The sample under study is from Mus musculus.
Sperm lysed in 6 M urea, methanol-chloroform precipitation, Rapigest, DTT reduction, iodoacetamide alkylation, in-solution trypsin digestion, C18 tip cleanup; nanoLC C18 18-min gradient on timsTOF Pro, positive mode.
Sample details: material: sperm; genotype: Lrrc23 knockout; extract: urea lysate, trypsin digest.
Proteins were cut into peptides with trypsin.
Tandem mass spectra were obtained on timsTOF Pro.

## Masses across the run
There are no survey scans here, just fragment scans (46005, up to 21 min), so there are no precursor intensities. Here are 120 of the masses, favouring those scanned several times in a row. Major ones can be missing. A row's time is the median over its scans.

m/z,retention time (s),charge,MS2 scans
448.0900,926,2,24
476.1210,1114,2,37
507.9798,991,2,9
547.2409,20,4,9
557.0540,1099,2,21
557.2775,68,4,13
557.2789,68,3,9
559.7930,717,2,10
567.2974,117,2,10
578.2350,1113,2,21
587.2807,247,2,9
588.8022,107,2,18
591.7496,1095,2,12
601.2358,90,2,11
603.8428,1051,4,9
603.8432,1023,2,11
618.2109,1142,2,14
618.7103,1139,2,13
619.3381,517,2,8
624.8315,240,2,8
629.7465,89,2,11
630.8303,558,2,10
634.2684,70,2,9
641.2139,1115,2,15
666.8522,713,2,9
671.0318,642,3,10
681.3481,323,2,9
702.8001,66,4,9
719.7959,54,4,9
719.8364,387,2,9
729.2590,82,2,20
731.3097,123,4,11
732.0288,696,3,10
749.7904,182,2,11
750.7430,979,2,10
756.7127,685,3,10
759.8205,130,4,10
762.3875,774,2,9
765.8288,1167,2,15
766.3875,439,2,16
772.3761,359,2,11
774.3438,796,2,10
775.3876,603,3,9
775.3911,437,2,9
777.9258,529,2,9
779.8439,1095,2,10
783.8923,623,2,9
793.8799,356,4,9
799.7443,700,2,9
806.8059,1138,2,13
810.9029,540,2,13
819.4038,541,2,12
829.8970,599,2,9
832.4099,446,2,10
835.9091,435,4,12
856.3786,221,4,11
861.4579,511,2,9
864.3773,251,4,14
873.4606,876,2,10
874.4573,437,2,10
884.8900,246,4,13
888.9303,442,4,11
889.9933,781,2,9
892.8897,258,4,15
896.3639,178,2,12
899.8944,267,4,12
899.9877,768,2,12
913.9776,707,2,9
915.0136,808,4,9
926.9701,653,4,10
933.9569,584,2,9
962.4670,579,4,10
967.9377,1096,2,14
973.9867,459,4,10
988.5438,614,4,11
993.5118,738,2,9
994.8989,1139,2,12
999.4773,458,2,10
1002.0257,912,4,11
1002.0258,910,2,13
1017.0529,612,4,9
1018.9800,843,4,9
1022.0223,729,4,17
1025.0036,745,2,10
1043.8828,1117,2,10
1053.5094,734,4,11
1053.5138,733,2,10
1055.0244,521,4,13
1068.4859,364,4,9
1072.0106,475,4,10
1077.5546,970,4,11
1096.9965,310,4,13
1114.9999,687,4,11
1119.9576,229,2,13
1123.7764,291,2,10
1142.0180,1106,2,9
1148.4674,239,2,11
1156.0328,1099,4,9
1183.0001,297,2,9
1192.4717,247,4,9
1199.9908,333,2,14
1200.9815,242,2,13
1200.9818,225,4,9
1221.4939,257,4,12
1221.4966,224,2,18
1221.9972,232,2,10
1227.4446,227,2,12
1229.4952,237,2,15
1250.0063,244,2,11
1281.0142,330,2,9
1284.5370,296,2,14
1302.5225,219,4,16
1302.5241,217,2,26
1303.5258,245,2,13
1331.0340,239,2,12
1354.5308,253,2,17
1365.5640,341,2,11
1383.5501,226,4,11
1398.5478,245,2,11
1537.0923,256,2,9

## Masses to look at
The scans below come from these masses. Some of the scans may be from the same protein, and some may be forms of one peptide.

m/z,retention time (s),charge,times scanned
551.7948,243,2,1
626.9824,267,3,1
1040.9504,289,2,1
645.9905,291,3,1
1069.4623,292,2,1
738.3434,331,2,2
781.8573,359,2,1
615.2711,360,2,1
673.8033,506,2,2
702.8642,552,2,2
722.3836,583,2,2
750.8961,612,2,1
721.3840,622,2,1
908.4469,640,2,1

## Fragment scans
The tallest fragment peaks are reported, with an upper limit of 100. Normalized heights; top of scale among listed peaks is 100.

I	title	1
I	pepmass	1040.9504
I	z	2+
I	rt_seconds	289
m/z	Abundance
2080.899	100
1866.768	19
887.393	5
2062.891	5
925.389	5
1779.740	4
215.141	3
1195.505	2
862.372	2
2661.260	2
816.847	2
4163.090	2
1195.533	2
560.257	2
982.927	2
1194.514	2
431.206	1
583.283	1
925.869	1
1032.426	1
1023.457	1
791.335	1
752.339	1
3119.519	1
Fragment matches: 215.141 y2, 560.257 y5, 887.393 y8, 862.372 y16++, 583.283 b6, 1194.514 b12, 1779.740 b17, 1866.768 b18, 816.847 b16-H2O++, 2080.899 parent
Peptide candidates:
  AAQSPQQHSSGDPTEEESPV (0.90)
From: Monocarboxylate transporter 1 (Slc16a1, P53986)

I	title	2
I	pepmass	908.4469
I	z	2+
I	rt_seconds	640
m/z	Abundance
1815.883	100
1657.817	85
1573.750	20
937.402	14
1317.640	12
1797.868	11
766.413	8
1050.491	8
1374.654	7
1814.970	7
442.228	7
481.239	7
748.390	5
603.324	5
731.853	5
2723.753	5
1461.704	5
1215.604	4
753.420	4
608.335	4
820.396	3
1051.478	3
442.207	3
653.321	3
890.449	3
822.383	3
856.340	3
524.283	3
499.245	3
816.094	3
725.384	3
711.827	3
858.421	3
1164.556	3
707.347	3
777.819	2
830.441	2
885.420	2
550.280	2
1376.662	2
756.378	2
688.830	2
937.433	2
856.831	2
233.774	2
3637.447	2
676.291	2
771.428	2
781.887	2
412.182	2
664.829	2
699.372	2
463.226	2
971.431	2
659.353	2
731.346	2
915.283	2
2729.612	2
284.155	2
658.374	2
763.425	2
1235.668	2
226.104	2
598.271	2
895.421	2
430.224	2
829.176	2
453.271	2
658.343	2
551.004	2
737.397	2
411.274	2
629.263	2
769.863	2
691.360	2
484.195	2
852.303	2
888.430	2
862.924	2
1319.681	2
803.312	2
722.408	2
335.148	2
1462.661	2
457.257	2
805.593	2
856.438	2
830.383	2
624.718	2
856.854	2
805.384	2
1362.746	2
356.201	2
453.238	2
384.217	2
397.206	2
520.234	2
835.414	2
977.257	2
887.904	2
Fragment matches: 335.148 y2, 707.347 y6, 822.383 y7, 937.402 y8, 1050.491 y9, 1317.640 y12, 1374.654 y13, 1461.704 y14, 731.346 y14++, 1657.817 y16, 442.228 b5, 499.245 b6, 653.321 b8, 766.413 b9, 430.224 y3-H2O, 820.396 y16-H2O++, 481.239 b6-H2O, 748.390 b9-H2O, 1815.883 parent
Peptide candidates:
  SAPVSGPGILDDSATIC[+57.0215]R (0.99)
From: Transcription intermediary factor 1-beta (Trim28, Q62318)

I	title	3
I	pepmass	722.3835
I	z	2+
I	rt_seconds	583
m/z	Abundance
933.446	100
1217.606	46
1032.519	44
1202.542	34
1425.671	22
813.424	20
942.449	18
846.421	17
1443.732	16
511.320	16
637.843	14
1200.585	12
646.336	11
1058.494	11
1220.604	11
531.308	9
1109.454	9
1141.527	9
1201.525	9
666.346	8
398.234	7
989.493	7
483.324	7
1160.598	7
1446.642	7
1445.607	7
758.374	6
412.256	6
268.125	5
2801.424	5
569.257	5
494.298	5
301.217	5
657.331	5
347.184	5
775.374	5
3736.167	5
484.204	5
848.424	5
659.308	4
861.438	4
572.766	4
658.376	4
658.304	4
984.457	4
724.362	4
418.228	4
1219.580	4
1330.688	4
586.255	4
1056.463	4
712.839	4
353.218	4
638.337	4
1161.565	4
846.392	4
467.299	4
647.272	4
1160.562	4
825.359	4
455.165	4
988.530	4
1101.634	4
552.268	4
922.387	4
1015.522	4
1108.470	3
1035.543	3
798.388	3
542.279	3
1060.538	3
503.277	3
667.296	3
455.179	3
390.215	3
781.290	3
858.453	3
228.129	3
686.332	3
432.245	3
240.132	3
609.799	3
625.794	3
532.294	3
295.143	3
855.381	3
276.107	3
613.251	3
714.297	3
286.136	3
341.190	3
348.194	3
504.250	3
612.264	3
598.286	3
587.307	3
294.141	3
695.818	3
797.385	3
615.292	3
Fragment matches: 347.184 y3, 418.228 y4, 531.308 y5, 646.336 y6, 775.374 y7, 846.421 y8, 933.446 y9, 1032.519 y10, 1160.562 y11, 1217.606 y12, 1330.688 y13, 412.256 b4, 511.320 b5, 1200.585 y12-NH3, 657.331 y13-NH3++, 494.298 b5-NH3, 483.324 a5, 1161.565 y11 isotope
Peptide candidates:
  LLGQVSAEDLAAEK (0.99)
From: Biliverdin reductase A (Blvra, Q9CY64)

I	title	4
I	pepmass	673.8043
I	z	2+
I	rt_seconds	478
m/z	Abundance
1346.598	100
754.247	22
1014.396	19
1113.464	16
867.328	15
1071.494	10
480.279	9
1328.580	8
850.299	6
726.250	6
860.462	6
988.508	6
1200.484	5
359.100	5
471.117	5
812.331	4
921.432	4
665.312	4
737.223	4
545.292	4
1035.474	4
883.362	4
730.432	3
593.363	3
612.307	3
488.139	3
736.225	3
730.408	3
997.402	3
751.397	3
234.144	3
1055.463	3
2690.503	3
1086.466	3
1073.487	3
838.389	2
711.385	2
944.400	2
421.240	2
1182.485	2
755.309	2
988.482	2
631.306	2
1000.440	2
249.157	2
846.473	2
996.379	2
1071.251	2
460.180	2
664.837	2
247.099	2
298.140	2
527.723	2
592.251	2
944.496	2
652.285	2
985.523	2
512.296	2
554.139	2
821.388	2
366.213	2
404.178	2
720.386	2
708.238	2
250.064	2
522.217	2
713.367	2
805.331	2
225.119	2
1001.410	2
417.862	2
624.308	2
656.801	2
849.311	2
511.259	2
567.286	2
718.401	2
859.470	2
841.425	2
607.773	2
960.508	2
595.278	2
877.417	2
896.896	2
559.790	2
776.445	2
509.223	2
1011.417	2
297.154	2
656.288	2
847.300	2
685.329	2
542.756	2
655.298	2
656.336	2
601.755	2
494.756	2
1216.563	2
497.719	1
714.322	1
Fragment matches: 234.144 y2, 480.279 y4, 593.363 y5, 730.432 y6, 859.470 y7, 988.508 y8, 494.756 y8++, 545.292 y9++, 359.100 b3, 488.139 b4, 754.247 b6, 867.328 b7, 1014.396 b8, 1113.464 b9, 1200.484 b10, 421.240 y7-H2O++, 471.117 b4-NH3, 736.225 b6-H2O, 737.223 b6-NH3, 849.311 b7-H2O, 850.299 b7-NH3, 996.379 b8-H2O, 1182.485 b10-H2O, 726.250 a6, 1346.598 parent
Peptide candidates:
  C[+57.0215]N[-17.0265]TEEHIFVSK (0.90)
From: Lysosome-associated membrane glycoprotein 1 (Lamp1, P11438)

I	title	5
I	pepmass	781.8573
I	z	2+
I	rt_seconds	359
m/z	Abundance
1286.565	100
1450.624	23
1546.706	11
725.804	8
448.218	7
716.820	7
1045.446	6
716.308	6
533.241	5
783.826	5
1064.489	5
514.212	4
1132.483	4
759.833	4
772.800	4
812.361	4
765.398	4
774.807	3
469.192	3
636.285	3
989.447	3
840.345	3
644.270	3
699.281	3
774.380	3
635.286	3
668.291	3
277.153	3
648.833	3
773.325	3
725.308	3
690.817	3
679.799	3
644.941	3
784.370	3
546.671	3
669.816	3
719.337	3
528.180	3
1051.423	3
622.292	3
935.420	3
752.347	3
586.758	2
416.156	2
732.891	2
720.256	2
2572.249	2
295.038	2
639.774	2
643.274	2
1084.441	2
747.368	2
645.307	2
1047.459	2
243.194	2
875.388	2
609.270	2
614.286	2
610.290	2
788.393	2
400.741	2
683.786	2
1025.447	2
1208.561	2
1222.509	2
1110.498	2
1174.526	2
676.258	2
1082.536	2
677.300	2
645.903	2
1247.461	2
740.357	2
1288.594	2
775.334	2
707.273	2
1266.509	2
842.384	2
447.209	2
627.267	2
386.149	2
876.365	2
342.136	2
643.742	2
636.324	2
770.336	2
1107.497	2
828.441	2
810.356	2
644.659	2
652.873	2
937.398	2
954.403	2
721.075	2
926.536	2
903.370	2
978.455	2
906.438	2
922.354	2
Fragment matches: 447.209 y3, 610.290 y4, 1045.446 y8, 1132.483 y9, 1286.565 y11, 725.308 y12++, 277.153 b2, 586.758 y10-NH3++, 716.308 y12-H2O++, 935.420 b9-H2O
Peptide candidates:
  IYPGSGNTYYNE[+57.0215]K (0.35)
  something unlisted (0.65)
From: Immunoglobulin heavy variable 1-76 (Ighv1-76, A0A0G2JFE9), if the peptide is right

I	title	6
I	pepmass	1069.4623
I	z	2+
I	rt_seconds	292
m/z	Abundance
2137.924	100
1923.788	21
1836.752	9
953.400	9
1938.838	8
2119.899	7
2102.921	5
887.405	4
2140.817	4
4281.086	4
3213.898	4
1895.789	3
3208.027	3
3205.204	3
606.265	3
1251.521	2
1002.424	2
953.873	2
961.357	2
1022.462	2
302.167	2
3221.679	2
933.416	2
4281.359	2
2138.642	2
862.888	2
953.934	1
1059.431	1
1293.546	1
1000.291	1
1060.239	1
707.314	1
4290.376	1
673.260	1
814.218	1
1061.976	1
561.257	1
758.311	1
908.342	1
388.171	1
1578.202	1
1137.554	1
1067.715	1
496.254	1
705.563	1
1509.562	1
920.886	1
Fragment matches: 302.167 y3, 887.405 y8, 1002.424 y9, 1059.431 y10, 1938.838 y18, 1251.521 b12, 1836.752 b17, 1923.788 b18, 953.400 b18-H2O++, 953.873 b18-NH3++, 1895.789 a18, 2137.924 parent, 673.260 internal PTEEES
Peptide candidates:
  [+57.0215]-AAQSPQQHSSGDPTEEESPV (0.30)
  something unlisted (0.70)
From: Monocarboxylate transporter 1 (Slc16a1, P53986), if the peptide is right

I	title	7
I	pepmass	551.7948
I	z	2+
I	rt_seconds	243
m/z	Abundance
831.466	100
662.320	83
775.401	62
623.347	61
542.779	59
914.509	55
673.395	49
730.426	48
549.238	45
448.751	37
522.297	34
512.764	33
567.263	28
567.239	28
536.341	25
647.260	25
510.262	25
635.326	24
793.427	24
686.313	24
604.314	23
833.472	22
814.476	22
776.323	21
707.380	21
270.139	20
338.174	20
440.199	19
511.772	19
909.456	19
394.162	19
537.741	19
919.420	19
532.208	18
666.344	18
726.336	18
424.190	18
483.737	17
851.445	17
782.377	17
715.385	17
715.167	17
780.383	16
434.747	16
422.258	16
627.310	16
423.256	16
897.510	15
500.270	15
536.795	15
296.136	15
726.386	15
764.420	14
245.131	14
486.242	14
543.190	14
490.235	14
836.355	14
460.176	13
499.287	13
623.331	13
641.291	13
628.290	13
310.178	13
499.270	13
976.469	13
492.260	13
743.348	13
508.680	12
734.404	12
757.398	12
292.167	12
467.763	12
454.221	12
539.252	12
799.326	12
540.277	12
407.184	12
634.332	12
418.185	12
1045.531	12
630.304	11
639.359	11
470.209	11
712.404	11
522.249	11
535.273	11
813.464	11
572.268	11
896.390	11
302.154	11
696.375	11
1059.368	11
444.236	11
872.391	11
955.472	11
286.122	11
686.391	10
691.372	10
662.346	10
Fragment matches: 310.178 y2, 423.256 y3, 536.341 y4, 673.395 y5, 730.426 y6, 831.466 y7, 914.509 y8, 567.263 b6, 793.427 b8, 292.167 y2-H2O, 813.464 y7-H2O, 448.751 y8-H2O++, 499.270 y9-H2O++, 549.238 b6-H2O, 662.320 b7-H2O, 775.401 b8-H2O, 296.136 internal TGH
Peptide candidates:
  STT[-18.0106]TGHLIYK (0.80)
  something unlisted (0.20)
From: Elongation factor 1-alpha 1 (Eef1a1, P10126) (or a close relative), if the peptide is right

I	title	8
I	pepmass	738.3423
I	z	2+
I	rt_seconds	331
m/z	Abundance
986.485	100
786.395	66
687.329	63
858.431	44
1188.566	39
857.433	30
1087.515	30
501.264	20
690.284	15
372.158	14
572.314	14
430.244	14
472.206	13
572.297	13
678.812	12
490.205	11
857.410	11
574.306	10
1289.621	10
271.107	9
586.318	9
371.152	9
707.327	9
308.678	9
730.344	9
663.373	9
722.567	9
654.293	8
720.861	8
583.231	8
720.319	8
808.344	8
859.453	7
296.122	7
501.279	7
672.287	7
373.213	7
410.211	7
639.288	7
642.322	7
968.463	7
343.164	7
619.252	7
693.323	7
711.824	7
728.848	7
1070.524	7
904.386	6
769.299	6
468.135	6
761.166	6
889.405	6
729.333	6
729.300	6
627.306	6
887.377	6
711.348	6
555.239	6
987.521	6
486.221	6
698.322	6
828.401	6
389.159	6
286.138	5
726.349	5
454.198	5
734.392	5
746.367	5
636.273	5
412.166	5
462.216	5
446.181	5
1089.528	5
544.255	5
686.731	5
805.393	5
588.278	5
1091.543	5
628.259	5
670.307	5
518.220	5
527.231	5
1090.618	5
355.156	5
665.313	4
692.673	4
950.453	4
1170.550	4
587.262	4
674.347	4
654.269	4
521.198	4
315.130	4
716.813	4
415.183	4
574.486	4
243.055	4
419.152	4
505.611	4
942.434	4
Fragment matches: 501.264 y5, 572.297 y6, 687.329 y7, 786.395 y8, 857.433 y9, 986.485 y10, 1087.515 y11, 544.255 y11++, 1188.566 y12, 1289.621 y13, 389.159 b4, 490.205 b5, 619.252 b6, 690.284 b7, 904.386 b9, 670.307 y7-NH3, 968.463 y10-H2O, 1170.550 y12-H2O, 371.152 b4-H2O, 472.206 b5-H2O, 672.287 b7-H2O, 462.216 a5, 729.333 parent-H2O++, 286.138 internal AVD, 415.183 internal EAVD
Peptide candidates:
  GETTTEAVDAAT[-18.0106]AEK (0.60)
  GETTTEAVDAATAE[-18.0106]K (0.30)
  something unlisted (0.10)
These differ only in where the modification sits.
From: Immunoglobulin G-binding protein G (spg, P06654, Streptococcus sp.), a common contaminant

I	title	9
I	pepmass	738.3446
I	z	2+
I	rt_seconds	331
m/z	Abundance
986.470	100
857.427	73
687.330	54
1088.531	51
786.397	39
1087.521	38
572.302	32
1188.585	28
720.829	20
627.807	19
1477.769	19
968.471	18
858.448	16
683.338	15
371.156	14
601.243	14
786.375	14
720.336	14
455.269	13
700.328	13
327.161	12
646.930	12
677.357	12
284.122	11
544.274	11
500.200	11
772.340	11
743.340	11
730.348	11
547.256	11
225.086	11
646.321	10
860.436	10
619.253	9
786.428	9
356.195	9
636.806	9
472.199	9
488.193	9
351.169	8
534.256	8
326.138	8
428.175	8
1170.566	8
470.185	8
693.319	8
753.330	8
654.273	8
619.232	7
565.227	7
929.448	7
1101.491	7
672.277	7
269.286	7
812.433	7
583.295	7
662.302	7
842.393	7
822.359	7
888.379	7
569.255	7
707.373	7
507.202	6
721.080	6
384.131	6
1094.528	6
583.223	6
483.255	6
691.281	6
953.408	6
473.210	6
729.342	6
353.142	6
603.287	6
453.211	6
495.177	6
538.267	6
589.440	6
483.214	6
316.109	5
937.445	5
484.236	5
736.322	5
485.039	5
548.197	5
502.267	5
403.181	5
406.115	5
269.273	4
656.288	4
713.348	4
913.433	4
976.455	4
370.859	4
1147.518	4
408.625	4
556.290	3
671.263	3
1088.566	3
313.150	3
Fragment matches: 572.302 y6, 687.330 y7, 786.397 y8, 857.427 y9, 986.470 y10, 1087.521 y11, 544.274 y11++, 1188.585 y12, 619.253 b6, 483.255 y5-H2O, 484.236 y5-NH3, 968.471 y10-H2O, 1170.566 y12-H2O, 636.806 y13-NH3++, 371.156 b4-H2O, 472.199 b5-H2O, 601.243 b6-H2O, 672.277 b7-H2O, 729.342 parent-H2O++, 284.122 internal T[-18.0106]AE, 403.181 internal TTEA, 1088.531 y11 isotope
Peptide candidates:
  GETTTEAVDAAT[-18.0106]AEK (0.55)
  GETTTEAVDAATAE[-18.0106]K (0.35)
These differ only in where the modification sits.
From: Immunoglobulin G-binding protein G (spg, P06654, Streptococcus sp.), a common contaminant

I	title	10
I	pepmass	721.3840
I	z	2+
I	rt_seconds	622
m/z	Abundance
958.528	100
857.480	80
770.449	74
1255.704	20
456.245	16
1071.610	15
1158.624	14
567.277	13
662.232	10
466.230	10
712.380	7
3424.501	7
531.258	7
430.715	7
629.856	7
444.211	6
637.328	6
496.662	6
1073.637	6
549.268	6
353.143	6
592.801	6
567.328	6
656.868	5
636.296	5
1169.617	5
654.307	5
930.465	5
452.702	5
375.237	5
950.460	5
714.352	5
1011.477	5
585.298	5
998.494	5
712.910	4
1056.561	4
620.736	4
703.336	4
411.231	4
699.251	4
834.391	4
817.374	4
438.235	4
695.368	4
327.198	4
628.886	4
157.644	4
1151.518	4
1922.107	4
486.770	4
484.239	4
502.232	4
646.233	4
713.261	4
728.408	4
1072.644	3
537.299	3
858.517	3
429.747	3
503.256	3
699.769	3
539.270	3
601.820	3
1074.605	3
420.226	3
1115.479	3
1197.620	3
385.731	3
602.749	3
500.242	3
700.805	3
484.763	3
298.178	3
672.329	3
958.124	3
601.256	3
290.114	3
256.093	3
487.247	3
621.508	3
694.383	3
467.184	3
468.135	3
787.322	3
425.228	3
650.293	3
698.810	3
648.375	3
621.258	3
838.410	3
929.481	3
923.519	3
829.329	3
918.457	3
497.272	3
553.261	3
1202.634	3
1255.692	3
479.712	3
Fragment matches: 375.237 y3, 770.449 y7, 385.731 y7++, 857.480 y8, 958.528 y9, 1071.610 y10, 1255.704 y12, 656.868 y13++, 484.239 b5, 585.298 b6, 672.329 b7, 353.143 b4-H2O, 466.230 b5-H2O, 567.277 b6-H2O, 654.307 b7-H2O, 950.460 b10-H2O, 456.245 a5, 712.380 parent-H2O++, 298.178 internal PSL
Peptide candidates:
  EGPSLTSPAQVLSR (0.99)
From: Triokinase/FMN cyclase (Tkfc, Q8VC30)

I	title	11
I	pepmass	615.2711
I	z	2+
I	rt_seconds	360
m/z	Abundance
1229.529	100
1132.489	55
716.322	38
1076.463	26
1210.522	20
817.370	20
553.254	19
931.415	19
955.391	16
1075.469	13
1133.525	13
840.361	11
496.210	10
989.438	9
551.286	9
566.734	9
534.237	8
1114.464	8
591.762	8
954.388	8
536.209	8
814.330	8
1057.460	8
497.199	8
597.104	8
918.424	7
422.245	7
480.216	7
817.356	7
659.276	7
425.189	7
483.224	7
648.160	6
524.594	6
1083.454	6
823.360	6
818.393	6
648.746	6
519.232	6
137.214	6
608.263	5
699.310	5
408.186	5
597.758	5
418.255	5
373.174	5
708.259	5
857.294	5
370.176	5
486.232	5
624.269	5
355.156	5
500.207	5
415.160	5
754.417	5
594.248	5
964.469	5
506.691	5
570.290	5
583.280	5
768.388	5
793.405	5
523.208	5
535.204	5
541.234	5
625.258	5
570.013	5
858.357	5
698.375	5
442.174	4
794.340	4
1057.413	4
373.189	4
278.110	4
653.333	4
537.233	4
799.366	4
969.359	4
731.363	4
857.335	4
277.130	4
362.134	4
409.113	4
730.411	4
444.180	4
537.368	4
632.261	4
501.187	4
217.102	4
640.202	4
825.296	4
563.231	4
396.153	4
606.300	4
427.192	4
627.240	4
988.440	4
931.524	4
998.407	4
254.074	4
Fragment matches: 553.254 y4, 716.322 y5, 817.370 y6, 931.415 y7, 988.440 y8, 1075.469 y9, 1132.489 y10, 840.361 b8, 954.388 b9, 1083.454 b10, 373.174 y3-NH3, 699.310 y5-NH3, 799.366 y6-H2O, 1057.460 y9-H2O, 1114.464 y10-H2O, 396.153 b5-NH3, 496.210 b6-H2O, 497.199 b6-NH3, 659.276 b7-H2O
Peptide candidates:
  PGSGNTYYNEK (0.99)
From: Immunoglobulin heavy variable 1-76 (Ighv1-76, A0A0G2JFE9)

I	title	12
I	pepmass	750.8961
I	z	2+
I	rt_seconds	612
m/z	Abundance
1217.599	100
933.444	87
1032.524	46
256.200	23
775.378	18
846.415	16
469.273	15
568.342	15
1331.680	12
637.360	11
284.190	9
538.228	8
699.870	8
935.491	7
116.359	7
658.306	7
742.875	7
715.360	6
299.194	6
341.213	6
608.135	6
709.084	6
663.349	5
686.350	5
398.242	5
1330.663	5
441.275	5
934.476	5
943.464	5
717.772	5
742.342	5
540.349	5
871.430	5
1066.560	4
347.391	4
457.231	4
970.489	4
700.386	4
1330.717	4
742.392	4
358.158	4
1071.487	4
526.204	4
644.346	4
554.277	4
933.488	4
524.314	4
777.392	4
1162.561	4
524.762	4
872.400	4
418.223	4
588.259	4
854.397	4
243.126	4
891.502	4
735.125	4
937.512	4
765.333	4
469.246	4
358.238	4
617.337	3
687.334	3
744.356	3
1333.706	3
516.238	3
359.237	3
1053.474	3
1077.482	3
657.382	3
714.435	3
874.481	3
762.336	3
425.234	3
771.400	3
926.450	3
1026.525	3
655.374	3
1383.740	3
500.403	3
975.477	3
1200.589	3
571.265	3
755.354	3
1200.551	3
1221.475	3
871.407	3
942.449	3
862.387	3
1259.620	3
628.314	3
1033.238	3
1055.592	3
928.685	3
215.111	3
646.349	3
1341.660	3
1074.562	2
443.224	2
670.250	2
Relative to scan 3, this peptide measures about 57.03 Da heavier. Recurring here: that scan's y4, y6, y7, y8, y9, y10, y12 and y13. Moved by the same mass: that scan's b4 to 469.273, b5 to 568.342.
Fragment matches: 418.223 y4, 646.349 y6, 775.378 y7, 846.415 y8, 933.444 y9, 1032.524 y10, 1217.599 y12, 1330.663 y13, 284.190 b2, 341.213 b3, 469.273 b4, 568.342 b5, 655.374 b6, 970.489 b9, 628.314 y6-H2O, 1200.589 y12-NH3, 637.360 b6-H2O, 1066.560 b10-NH3, 256.200 a2, 540.349 a5, 742.392 parent-NH3++, 358.158 internal EDL
Peptide candidates:
  [+57.0215]-LLGQVSAEDLAAEK (0.90)
From: Biliverdin reductase A (Blvra, Q9CY64)

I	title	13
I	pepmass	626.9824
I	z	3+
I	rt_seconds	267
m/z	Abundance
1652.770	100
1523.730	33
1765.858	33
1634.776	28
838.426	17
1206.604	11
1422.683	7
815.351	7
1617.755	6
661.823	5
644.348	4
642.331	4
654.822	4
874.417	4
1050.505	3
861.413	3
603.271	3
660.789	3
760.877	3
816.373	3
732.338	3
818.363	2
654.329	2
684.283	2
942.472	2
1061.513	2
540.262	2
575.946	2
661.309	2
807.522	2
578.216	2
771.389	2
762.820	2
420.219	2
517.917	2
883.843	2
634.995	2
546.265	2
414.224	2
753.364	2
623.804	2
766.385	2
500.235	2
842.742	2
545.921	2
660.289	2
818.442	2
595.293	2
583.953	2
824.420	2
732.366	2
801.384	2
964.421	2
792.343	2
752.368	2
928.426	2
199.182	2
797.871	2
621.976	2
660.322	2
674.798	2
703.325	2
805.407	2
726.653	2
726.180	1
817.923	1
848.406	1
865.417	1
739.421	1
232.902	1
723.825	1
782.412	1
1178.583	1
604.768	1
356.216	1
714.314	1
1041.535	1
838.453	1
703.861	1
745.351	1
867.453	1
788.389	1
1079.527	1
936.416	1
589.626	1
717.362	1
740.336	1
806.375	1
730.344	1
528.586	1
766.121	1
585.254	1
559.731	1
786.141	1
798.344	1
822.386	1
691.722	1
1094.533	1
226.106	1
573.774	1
Fragment matches: 644.348 y5, 838.426 y7, 1050.505 y9, 1206.604 y10, 1422.683 y12, 1523.730 y13, 1652.770 y14, 1765.858 y15, 356.216 b3, 936.416 y8-NH3, 595.293 y10-NH3++, 703.325 y12-NH3++, 753.364 y13-H2O++, 1634.776 y14-H2O, 874.417 y15-H2O++, 730.344 b13-H2O++, 199.182 a2
Peptide candidates:
  LLETTDRPDGHQNNLR (0.99)
From: Importin subunit beta-1 (Kpnb1, P70168)

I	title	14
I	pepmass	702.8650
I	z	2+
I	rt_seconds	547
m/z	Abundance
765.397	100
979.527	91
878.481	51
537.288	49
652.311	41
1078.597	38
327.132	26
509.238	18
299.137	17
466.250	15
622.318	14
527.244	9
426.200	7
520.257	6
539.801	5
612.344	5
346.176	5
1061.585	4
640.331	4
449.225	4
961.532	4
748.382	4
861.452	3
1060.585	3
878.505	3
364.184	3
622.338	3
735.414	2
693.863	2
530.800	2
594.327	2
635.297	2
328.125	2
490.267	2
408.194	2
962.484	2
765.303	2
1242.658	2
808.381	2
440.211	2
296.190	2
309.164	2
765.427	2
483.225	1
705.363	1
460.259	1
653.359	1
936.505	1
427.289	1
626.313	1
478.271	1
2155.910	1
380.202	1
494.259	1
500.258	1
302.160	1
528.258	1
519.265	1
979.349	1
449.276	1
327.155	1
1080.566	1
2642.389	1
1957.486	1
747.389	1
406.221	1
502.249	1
Fragment matches: 466.250 y4, 537.288 y5, 652.311 y6, 765.397 y7, 878.481 y8, 979.527 y9, 490.267 y9++, 1078.597 y10, 539.801 y10++, 327.132 b2, 426.200 b3, 527.244 b4, 640.331 b5, 449.225 y4-NH3, 520.257 y5-NH3, 747.389 y7-H2O, 861.452 y8-NH3, 1060.585 y10-H2O, 530.800 y10-H2O++, 408.194 b3-H2O, 509.238 b4-H2O, 622.318 b5-H2O, 299.137 a2, 693.863 parent-H2O++, 346.176 internal YVT-H2O, 364.184 internal YVT, 427.289 internal VTII
Peptide candidates:
  YYVTIIDAPGHR (0.99)
From: Elongation factor 1-alpha 1 (Eef1a1, P10126)

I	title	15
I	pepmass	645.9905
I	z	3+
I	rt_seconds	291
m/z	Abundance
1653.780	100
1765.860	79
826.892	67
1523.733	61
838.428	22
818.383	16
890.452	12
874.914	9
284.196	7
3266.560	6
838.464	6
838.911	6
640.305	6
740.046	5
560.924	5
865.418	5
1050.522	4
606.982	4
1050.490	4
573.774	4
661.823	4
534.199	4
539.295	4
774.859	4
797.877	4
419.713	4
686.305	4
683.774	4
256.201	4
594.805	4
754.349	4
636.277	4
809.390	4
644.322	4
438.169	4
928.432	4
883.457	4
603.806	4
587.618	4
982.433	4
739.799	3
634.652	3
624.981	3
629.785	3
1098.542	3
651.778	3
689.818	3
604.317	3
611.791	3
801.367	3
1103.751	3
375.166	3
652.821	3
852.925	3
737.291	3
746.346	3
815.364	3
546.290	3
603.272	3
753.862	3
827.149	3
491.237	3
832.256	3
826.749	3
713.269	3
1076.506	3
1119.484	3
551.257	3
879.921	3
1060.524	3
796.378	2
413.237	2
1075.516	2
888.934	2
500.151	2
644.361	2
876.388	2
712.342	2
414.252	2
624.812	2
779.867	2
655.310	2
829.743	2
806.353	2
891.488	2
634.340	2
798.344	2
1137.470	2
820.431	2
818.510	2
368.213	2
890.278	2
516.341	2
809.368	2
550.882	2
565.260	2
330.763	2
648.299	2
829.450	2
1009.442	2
Fragment matches: 838.428 y7, 419.713 y7++, 1050.522 y9, 603.806 y10++, 1523.733 y13, 826.892 y14++, 1765.860 y15, 284.196 b2, 413.237 b3, 1098.542 b9, 594.805 y10-H2O++, 753.862 y13-NH3++, 818.383 y14-NH3++, 874.914 y15-NH3++, 712.342 b6-H2O, 256.201 a2
Peptide candidates:
  [+57.0215]-LLETTDRPDGHQNNLR (0.35)
  something unlisted (0.65)
From: Importin subunit beta-1 (Kpnb1, P70168), if the peptide is right

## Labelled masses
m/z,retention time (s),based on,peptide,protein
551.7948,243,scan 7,STT[-18.0106]TGHLIYK (uncertain),"Eef1a1 (or a close relative), if the peptide is right"
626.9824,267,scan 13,LLETTDRPDGHQNNLR,Kpnb1
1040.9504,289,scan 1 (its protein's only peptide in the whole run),AAQSPQQHSSGDPTEEESPV,Slc16a1 (rests on one peptide)
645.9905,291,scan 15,[+57.0215]-LLETTDRPDGHQNNLR (only a guess),"Kpnb1, if the peptide is right"
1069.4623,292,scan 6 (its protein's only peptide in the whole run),[+57.0215]-AAQSPQQHSSGDPTEEESPV (only a guess),"Slc16a1, if the peptide is right (rests on one peptide)"
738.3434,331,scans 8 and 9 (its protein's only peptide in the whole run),GETTTEAVDAAT[-18.0106]AEK (site uncertain),"spg of Streptococcus sp., a contaminant (rests on one peptide)"
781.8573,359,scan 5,IYPGSGNTYYNE[+57.0215]K (only a guess),"Ighv1-76, if the peptide is right"
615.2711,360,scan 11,PGSGNTYYNEK,Ighv1-76
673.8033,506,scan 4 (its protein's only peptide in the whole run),C[+57.0215]N[-17.0265]TEEHIFVSK,Lamp1 (rests on one peptide)
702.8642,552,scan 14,YYVTIIDAPGHR,Eef1a1
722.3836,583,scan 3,LLGQVSAEDLAAEK,Blvra
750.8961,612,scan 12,[+57.0215]-LLGQVSAEDLAAEK,Blvra
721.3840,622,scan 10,EGPSLTSPAQVLSR,Tkfc
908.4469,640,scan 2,SAPVSGPGILDDSATIC[+57.0215]R,Trim28